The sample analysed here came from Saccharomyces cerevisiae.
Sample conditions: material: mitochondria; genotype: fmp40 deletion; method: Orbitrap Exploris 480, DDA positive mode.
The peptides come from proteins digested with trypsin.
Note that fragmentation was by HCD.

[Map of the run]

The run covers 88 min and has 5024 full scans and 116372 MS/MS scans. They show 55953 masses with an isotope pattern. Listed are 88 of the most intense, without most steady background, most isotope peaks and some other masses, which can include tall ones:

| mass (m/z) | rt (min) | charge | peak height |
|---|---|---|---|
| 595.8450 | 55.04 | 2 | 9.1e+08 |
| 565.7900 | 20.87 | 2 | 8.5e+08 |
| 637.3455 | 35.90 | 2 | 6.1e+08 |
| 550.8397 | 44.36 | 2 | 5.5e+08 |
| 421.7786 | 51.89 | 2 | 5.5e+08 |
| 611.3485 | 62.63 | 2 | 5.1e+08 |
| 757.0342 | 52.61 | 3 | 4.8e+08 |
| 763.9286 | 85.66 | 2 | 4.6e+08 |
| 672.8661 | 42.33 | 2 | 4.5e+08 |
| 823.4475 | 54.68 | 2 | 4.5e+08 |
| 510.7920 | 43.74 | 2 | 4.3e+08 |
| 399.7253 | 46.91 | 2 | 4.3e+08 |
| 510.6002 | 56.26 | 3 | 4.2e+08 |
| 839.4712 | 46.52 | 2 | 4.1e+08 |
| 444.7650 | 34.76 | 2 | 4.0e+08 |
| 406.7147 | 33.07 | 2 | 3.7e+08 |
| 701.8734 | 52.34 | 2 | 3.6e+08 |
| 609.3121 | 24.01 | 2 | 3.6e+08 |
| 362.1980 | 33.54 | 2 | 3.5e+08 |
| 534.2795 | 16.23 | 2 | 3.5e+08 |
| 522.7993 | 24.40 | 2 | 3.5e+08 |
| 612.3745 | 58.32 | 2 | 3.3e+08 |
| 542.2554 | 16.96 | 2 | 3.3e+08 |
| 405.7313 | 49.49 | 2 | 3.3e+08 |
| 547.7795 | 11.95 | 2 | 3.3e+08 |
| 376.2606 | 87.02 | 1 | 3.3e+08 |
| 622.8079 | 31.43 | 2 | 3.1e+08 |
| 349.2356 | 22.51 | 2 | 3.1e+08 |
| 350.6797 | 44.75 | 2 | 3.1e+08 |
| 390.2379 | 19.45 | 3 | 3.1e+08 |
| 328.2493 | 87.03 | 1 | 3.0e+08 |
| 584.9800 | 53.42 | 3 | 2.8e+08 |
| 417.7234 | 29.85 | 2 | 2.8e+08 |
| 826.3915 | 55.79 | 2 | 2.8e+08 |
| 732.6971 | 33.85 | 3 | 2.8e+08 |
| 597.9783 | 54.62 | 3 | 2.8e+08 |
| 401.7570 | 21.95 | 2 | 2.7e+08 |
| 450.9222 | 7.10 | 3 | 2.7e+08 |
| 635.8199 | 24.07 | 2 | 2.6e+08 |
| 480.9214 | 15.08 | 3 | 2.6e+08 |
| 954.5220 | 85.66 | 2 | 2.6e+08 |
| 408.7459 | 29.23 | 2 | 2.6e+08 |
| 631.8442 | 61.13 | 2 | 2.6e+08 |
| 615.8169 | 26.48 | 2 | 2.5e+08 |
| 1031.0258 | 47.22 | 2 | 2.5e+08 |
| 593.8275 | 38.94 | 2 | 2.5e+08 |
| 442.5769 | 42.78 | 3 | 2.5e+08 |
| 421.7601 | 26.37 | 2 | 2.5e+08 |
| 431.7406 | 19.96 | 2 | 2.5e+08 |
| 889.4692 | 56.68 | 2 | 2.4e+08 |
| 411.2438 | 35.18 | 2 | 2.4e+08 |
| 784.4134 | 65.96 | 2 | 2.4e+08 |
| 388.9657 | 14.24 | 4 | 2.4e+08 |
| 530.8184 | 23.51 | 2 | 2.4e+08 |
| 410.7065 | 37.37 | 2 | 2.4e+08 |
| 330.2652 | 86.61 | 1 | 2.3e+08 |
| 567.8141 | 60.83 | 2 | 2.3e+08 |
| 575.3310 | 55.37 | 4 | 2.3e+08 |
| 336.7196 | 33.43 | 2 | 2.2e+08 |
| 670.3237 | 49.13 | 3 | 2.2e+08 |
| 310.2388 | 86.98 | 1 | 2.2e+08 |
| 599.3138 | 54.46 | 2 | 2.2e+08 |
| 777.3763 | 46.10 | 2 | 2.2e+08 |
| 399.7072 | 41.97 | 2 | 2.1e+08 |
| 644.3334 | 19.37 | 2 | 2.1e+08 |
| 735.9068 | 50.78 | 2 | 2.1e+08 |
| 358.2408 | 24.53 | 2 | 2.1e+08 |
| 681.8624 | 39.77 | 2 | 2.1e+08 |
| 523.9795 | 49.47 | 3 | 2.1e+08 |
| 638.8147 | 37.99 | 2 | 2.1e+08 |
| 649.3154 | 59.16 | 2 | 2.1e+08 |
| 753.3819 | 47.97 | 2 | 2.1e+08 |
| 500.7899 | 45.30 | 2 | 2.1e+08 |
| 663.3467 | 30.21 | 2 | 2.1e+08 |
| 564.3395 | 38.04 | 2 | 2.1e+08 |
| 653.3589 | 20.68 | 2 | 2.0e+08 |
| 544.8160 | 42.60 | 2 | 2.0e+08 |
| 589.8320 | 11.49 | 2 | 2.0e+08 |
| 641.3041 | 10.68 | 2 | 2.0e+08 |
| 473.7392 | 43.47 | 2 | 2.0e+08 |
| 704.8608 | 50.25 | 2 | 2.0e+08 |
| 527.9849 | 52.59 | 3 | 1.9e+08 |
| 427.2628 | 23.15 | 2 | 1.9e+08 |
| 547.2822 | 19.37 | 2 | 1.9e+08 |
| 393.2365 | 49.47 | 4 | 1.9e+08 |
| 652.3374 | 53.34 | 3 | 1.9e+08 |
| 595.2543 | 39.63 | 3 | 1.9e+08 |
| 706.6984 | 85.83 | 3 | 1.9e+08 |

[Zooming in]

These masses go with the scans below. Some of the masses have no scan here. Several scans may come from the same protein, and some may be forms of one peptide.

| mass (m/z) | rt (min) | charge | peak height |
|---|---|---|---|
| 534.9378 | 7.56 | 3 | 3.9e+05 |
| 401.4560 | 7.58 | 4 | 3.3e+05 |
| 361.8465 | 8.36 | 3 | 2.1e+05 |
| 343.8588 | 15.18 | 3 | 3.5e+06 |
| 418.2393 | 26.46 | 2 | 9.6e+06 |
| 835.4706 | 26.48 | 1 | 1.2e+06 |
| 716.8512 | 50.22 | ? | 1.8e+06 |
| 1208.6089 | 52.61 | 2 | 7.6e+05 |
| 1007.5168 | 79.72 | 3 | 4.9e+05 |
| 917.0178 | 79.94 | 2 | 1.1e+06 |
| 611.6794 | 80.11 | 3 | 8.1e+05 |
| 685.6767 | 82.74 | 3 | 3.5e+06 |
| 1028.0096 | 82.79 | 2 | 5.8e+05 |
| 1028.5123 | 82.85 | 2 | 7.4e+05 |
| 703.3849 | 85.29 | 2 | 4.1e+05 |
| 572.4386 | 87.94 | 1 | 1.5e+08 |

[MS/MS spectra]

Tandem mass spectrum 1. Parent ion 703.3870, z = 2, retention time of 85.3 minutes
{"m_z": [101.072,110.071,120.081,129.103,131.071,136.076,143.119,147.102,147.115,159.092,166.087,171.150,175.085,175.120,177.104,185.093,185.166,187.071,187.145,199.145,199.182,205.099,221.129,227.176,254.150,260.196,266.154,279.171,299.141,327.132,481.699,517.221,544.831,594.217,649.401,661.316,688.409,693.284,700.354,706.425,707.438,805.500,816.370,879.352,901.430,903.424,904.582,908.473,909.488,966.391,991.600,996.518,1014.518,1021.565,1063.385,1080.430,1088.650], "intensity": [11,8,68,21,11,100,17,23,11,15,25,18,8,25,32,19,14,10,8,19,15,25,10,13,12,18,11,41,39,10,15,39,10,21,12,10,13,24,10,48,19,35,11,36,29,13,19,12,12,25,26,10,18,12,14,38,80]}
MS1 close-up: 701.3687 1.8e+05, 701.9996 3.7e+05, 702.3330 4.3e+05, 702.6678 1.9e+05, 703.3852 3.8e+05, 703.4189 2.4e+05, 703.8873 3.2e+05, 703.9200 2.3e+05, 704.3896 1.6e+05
Fragment annotation: 166.087 y(1) +F, 279.171 y(2) +L, 706.425 y(7), 1021.565 y(10) +VSE, 199.145 b(2) +VV, 700.354 b(7), 901.430 b(10) +SGG, 1014.518 b(11) +I, 688.409 y(7)-H2O, 996.518 b(11)-H2O, 171.150 a(2), 120.081 immonium F
Best candidate: VVEGVSESGGIILF
ID confidence: 99%
Protein: Small ribosomal subunit protein uS2m (MRP4, P32902)

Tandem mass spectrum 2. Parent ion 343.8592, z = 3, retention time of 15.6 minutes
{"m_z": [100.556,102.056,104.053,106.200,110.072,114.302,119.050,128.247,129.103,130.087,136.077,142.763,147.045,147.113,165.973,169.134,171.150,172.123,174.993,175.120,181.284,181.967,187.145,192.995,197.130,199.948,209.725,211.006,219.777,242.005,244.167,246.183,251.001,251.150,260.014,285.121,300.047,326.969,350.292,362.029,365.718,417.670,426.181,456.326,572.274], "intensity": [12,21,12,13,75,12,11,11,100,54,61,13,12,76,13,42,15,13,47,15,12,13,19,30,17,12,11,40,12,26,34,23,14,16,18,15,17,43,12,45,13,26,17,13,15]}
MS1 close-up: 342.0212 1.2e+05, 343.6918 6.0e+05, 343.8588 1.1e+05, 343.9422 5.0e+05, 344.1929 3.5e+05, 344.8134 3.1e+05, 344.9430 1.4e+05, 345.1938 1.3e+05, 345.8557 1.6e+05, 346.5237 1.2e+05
Fragment annotation: nothing assigned
Best candidate: not identified

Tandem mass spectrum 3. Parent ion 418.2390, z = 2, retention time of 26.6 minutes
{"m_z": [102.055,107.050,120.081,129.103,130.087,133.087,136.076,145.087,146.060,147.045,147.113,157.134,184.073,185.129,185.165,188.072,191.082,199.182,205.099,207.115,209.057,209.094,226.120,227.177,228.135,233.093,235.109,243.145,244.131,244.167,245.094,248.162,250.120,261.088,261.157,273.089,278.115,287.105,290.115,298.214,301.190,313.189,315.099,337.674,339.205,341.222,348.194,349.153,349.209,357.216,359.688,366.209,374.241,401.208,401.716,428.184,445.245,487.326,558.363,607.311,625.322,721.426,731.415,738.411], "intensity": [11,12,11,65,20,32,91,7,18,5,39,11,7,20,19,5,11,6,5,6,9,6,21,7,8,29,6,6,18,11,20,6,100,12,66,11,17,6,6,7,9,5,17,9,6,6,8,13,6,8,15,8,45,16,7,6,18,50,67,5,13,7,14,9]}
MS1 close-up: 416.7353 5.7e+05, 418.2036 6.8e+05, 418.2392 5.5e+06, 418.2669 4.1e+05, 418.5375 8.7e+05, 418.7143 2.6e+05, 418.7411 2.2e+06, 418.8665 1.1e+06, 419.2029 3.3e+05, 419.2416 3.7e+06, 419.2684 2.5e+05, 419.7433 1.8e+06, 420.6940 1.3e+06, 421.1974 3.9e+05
Fragment annotation: 147.113 y(1) +K, 261.157 y(2) +N, 374.241 y(3) +L, 487.326 y(4) +L, 244.167 y(4) 2+, 558.363 y(5) +A, 721.426 y(6) +Y, 278.115 b(2) +NY, 349.153 b(3) +A, 129.103 y(1)-H2O, 130.087 y(1)-NH3, 243.145 y(2)-H2O, 244.131 y(2)-NH3, 357.216 y(3)-NH3, 261.088 b(2)-NH3, 250.120 a(2), 157.134 AL-CO internal, 185.129 AL internal, 199.182 LL-CO internal, 207.115 YA-CO internal, 227.177 LL internal, 228.135 LN internal, 235.109 YA internal, 298.214 ALL internal, 341.222 LLN internal, 348.194 YAL internal, 136.076 immonium Y
Best candidate: NYALLNK
ID confidence: 99%
Protein: Small ribosomal subunit protein uS2m (MRP4, P32902)

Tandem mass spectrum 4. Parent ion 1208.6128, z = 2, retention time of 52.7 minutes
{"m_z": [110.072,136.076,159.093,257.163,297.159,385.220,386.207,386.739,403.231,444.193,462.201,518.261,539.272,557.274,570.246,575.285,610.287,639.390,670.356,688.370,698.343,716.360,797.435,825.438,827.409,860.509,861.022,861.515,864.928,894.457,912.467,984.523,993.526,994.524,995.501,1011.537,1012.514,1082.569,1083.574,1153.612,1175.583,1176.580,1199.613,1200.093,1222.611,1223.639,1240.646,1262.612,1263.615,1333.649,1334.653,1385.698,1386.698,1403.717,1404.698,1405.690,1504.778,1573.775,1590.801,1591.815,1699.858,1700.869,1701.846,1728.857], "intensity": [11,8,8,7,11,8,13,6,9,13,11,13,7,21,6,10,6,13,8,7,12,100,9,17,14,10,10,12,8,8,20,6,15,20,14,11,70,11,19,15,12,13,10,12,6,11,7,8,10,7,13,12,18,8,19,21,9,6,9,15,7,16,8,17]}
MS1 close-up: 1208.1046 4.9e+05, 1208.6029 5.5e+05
Fragment annotation: 403.231 y(3) +QQK, 518.261 y(4) +D, 716.360 y(6) +PT, 1012.514 y(9) +PAQ, 1175.583 y(10) +Y, 1262.612 y(11) +S, 1333.649 y(12) +A, 1404.698 y(13) +A, 1590.801 y(15) +SV, 462.201 b(4), 575.285 b(5) +L, 688.370 b(6) +L, 825.438 b(7) +H, 912.467 b(8) +S, 1011.537 b(9) +V, 1082.569 b(10) +A, 1153.612 b(11) +A, 1240.646 b(12) +S, 1403.717 b(13) +Y, 1699.858 b(16) +PAQ, 257.163 y(2)-H2O, 385.220 y(3)-H2O, 386.207 y(3)-NH3, 698.343 y(6)-H2O, 827.409 y(7)-NH3, 995.501 y(9)-NH3, 1386.698 y(13)-H2O, 1573.775 y(15)-NH3, 444.193 b(4)-H2O, 557.274 b(5)-H2O, 670.356 b(6)-H2O, 894.457 b(8)-H2O, 993.526 b(9)-H2O, 1222.611 b(12)-H2O, 1385.698 b(13)-H2O, 797.435 a(7), 1199.613 parent-NH3 2+, 297.159 PAQ internal, 610.287 PAQPTD internal, 110.072 immonium H, 136.076 immonium Y, 159.093 immonium W, 994.524 b(9)-H2O 13C, 1083.574 b(10) 13C, 1176.580 y(10) 13C, 1263.615 y(11) 13C, 1334.653 y(12) 13C, 1591.815 y(15) 13C, 1700.869 b(16) 13C
Best candidate: SSWTLLHSVAASYPAQPTDQQK at M+1
ID confidence: 99%
Protein: Mitochondrial FAD-linked sulfhydryl oxidase ERV1 (ERV1, P27882)

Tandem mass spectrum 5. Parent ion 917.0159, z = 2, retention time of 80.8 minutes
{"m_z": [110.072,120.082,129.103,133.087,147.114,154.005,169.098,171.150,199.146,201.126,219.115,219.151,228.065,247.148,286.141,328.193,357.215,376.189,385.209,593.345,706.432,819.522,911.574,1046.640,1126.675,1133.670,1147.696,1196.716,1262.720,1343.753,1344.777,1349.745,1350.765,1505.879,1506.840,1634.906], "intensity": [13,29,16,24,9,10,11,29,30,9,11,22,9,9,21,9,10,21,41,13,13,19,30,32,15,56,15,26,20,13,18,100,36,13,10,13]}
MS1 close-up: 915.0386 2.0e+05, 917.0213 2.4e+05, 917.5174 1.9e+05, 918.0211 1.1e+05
Compared with scan 1, the neutral mass is about 427.26 Da heavier. The peaks in common include that scan's b(2). Shifted by that mass: scan 1's y(1) to 593.345 (y(5) here), y(2) to 706.432 (y(6) here), y(7) to 1133.670 (y(11) here).
Fragment annotation: 593.345 y(5), 706.432 y(6) +L, 819.522 y(7) +I, 1046.640 y(10) +GGI, 1133.670 y(11) +S, 1262.720 y(12) +E, 1349.745 y(13) +S, 1634.906 y(16) +EGV, 199.146 b(2) +VV, 328.193 b(3) +E, 385.209 b(4) +G, 171.150 a(2), 357.215 a(4), 286.141 VEG internal, 120.082 immonium F
Best candidate: VVEGVSESGGIILFLGTR
ID confidence: 99%
Protein: Small ribosomal subunit protein uS2m (MRP4, P32902)

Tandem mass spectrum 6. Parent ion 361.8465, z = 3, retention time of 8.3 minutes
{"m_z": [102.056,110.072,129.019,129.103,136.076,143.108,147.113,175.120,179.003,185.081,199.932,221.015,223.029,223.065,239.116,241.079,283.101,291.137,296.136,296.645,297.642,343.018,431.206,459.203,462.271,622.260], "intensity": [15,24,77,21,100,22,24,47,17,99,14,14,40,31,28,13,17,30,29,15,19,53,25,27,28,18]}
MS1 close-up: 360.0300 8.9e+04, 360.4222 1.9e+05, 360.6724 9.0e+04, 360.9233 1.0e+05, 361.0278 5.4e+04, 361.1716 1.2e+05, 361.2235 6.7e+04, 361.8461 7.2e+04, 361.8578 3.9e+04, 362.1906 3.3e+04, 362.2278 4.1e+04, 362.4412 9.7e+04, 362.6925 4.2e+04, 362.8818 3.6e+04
Fragment annotation: 175.120 y(1) +R, 462.271 y(4) +VST, 239.116 b(2) +TH, 296.136 b(3) +G, 459.203 b(4) +Y, 622.260 b(5) +Y, 431.206 a(4), 110.072 immonium H, 136.076 immonium Y
Best candidate: THGYYVSTR
ID confidence: 98%
Protein: Small ribosomal subunit protein uS2m (MRP4, P32902)

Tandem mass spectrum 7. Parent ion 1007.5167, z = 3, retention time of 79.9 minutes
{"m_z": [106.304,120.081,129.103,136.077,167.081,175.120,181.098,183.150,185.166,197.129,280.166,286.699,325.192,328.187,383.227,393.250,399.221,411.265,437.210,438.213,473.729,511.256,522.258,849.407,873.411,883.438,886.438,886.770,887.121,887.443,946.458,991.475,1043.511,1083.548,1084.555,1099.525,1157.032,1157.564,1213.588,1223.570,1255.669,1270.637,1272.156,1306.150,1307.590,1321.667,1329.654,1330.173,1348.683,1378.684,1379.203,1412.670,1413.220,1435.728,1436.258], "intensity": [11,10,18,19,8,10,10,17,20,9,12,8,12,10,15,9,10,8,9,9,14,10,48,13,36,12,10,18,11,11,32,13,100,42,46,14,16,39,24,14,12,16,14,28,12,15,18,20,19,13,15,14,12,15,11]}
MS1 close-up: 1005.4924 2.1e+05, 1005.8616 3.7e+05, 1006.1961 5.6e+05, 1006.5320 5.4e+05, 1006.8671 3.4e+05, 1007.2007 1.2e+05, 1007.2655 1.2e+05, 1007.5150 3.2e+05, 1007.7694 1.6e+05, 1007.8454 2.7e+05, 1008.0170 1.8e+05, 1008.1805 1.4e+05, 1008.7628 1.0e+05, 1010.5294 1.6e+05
Fragment annotation: 175.120 y(1) +R, 873.411 y(8), 437.210 y(8) 2+, 1083.548 y(10) +PI, 991.475 y(18) 2+, 1099.525 y(20) 2+ +TD, 1157.032 y(21) 2+ +D, 1213.588 y(22) 2+ +I, 197.129 b(2) +VP, 411.265 b(4) +TI, 1329.654 y(12)-H2O, 280.166 b(3)-H2O, 393.250 b(4)-H2O, 136.077 immonium Y, 1084.555 y(10) 13C
Best candidate: VPTIAIIDTDSEPSLVTYPIPGNDDSLR and a sodium ion in place of a proton (+21.982 Da), position not fixed by the fragments
ID confidence: 40%
Protein: Small ribosomal subunit protein uS2m (MRP4, P32902), if the peptide is right

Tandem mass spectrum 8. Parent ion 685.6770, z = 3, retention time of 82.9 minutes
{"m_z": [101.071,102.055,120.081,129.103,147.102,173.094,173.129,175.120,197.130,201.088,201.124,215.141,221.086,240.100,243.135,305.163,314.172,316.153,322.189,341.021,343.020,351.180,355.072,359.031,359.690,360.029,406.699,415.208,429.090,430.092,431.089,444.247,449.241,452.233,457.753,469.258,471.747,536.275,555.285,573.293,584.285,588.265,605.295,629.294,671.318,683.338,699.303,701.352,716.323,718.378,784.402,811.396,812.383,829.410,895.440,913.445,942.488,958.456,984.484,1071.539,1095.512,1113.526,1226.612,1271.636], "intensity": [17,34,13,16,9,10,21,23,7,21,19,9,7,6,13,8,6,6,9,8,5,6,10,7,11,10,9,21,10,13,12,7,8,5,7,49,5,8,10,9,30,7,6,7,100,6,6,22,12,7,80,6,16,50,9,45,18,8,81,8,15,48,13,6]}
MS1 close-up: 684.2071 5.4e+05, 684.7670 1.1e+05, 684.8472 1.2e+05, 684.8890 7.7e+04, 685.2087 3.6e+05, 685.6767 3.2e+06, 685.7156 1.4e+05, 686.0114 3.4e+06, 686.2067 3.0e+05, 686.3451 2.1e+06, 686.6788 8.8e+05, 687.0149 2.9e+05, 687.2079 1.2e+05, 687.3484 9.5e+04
Fragment annotation: 175.120 y(1) +R, 322.189 y(2) +F, 469.258 y(3) +F, 584.285 y(4) +D, 671.318 y(5) +S, 784.402 y(6) +L, 913.445 y(7) +E, 984.484 y(8) +A, 1113.526 y(9) +E, 1226.612 y(10) +L, 201.124 b(2) +LS, 316.153 b(3) +D, 444.247 b(4) +K, 573.293 b(5) +E, 701.352 b(6) +Q, 351.180 b(6) 2+, 829.410 b(7) +Q, 415.208 b(7) 2+, 942.488 b(8) +L, 471.747 b(8) 2+, 1071.539 b(9) +E, 536.275 b(9) 2+, 305.163 y(2)-NH3, 452.233 y(3)-NH3, 895.440 y(7)-H2O, 1095.512 y(9)-H2O, 605.295 y(10)-NH3 2+, 555.285 b(5)-H2O, 683.338 b(6)-H2O, 811.396 b(7)-H2O, 812.383 b(7)-NH3, 406.699 b(7)-NH3 2+, 173.129 a(2), 173.094 EA-CO internal, 201.088 EA internal, 215.141 LE-CO internal, 243.135 LE internal, 314.172 LEA internal, 101.071 immonium Q, 102.055 immonium E, 120.081 immonium F
Best candidate: LSDKEQQLEAELSDFFR
ID confidence: 99%
Protein: Small ribosomal subunit protein uS2m (MRP4, P32902)

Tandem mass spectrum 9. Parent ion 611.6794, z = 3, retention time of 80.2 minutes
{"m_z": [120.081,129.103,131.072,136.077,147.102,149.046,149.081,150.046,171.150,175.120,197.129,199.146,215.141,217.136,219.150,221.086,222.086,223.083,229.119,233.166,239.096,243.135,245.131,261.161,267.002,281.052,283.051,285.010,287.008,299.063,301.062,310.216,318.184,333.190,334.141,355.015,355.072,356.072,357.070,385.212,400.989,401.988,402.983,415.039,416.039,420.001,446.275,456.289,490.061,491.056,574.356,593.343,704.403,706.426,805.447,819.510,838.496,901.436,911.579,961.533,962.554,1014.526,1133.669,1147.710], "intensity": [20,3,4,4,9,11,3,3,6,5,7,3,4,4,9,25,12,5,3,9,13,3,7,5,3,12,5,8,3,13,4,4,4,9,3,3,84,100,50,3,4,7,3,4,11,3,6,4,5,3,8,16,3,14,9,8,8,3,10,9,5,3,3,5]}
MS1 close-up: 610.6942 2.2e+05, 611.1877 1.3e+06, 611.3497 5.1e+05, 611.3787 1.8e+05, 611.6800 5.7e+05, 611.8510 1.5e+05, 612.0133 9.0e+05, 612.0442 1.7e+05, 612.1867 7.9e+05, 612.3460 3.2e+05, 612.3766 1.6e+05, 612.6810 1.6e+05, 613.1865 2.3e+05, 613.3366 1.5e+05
The same neutral mass as scan 5, in a different charge state. The peaks in common include that scan's b(2), b(4), y(5), y(6), y(7) and y(11).
Fragment annotation: 175.120 y(1) +R, 333.190 y(3) +GT, 446.275 y(4) +L, 593.343 y(5) +F, 706.426 y(6) +L, 819.510 y(7) +I, 1133.669 y(11), 199.146 b(2) +VV, 385.212 b(4) +EG, 901.436 b(10), 1014.526 b(11) +I, 171.150 a(2), 120.081 immonium F
Best candidate: VVEGVSESGGIILFLGTR
ID confidence: 99%
Protein: Small ribosomal subunit protein uS2m (MRP4, P32902)

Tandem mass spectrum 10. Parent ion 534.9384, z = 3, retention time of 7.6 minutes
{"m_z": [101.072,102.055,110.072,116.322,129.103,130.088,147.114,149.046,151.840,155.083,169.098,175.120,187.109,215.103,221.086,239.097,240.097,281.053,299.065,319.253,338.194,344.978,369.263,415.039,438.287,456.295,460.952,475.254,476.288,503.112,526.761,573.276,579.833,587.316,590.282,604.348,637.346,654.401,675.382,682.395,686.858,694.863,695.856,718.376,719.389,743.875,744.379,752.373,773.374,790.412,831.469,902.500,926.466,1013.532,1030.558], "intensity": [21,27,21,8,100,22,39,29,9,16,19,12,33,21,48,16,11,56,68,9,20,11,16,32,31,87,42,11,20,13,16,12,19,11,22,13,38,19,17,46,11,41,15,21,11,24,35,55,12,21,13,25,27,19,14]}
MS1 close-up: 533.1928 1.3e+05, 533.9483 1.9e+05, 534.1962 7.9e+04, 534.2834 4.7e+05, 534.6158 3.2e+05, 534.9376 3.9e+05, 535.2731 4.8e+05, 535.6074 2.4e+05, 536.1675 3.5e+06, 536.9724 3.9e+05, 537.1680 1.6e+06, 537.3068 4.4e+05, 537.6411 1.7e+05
Fragment annotation: 147.114 y(1) +K, 475.254 y(4) +EAQ, 590.282 y(5) +D, 718.376 y(6) +K, 831.469 y(7) +L, 902.500 y(8) +A, 1030.558 y(9) +Q, 579.833 y(10) 2+ +K, 637.346 y(11) 2+ +D, 694.863 y(12) 2+ +N(+0.98), 752.373 y(13) 2+ +D, 215.103 b(2) +VD, 1013.532 b(9), 129.103 y(1)-H2O, 130.088 y(1)-NH3, 187.109 a(2), 101.072 immonium Q, 102.055 immonium E
Best candidate: VDN(+0.98)DKQALKDEAQK
ID confidence: 99%
Protein: Mitochondrial outer membrane protein OM45 (OM45, P16547)

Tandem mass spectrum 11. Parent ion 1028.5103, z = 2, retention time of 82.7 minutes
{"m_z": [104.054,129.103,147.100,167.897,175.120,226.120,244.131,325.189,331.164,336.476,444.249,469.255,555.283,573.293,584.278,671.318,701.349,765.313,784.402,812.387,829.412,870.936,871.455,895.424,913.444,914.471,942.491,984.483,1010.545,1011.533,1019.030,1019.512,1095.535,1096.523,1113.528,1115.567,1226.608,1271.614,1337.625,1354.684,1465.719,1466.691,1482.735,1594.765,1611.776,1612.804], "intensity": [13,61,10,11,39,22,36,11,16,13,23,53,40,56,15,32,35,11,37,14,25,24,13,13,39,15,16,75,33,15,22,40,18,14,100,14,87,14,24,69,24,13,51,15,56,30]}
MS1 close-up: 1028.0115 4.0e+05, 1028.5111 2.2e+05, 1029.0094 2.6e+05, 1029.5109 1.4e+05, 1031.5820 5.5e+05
Fragment annotation: 175.120 y(1) +R, 469.255 y(3) +FF, 584.278 y(4) +D, 671.318 y(5) +S, 784.402 y(6) +L, 913.444 y(7) +E, 984.483 y(8) +A, 1113.528 y(9) +E, 1226.608 y(10) +L, 1354.684 y(11) +Q, 1482.735 y(12) +Q, 1611.776 y(13) +E, 444.249 b(4), 573.293 b(5) +E, 701.349 b(6) +Q, 829.412 b(7) +Q, 942.491 b(8) +L, 1271.614 b(11) +EAE, 895.424 y(7)-H2O, 1337.625 y(11)-NH3, 1465.719 y(12)-NH3, 1594.765 y(13)-NH3, 555.283 b(5)-H2O, 812.387 b(7)-NH3, 1019.512 parent-NH3 2+, 244.131 DK internal, 331.164 SDK internal
Best candidate: LSDKEQQLEAELSDFFR at M+1
ID confidence: 99%
Protein: Small ribosomal subunit protein uS2m (MRP4, P32902)

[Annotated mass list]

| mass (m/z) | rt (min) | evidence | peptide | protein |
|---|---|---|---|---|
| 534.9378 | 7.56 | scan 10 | VDN(+0.98)DKQALKDEAQK | OM45 |
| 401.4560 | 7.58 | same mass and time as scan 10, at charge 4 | VDN(+0.98)DKQALKDEAQK | OM45 |
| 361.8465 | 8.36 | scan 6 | THGYYVSTR | MRP4 |
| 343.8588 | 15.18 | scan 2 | not assigned | - |
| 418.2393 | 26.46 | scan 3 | NYALLNK | MRP4 |
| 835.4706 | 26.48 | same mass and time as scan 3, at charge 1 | NYALLNK | MRP4 |
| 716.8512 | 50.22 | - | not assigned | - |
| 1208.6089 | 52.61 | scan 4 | SSWTLLHSVAASYPAQPTDQQK at M+1 | ERV1 |
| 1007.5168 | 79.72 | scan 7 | VPTIAIIDTDSEPSLVTYPIPGNDDSLR and a sodium ion in place of a proton (+21.982 Da), position not fixed by the fragments (only a guess) | MRP4, if the peptide is right |
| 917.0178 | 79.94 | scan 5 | VVEGVSESGGIILFLGTR | MRP4 |
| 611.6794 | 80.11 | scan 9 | VVEGVSESGGIILFLGTR | MRP4 |
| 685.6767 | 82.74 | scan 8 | LSDKEQQLEAELSDFFR | MRP4 |
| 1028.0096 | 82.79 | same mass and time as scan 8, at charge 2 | LSDKEQQLEAELSDFFR | MRP4 |
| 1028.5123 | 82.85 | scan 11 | LSDKEQQLEAELSDFFR at M+1 | MRP4 |
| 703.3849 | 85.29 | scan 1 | VVEGVSESGGIILF | MRP4 |
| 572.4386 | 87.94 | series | probably a PEG-type polymer or detergent, one of a series 44.026 Da apart in neutral mass | - |

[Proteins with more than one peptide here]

- Scans 1, 3, 5, 6, 8, 9 and 11: 5 peptides of Small ribosomal subunit protein uS2m (MRP4, P32902). These scans cover residues 82-105, 235-252 and 266-274 of its 394 residues. Scan 7 may belong here too.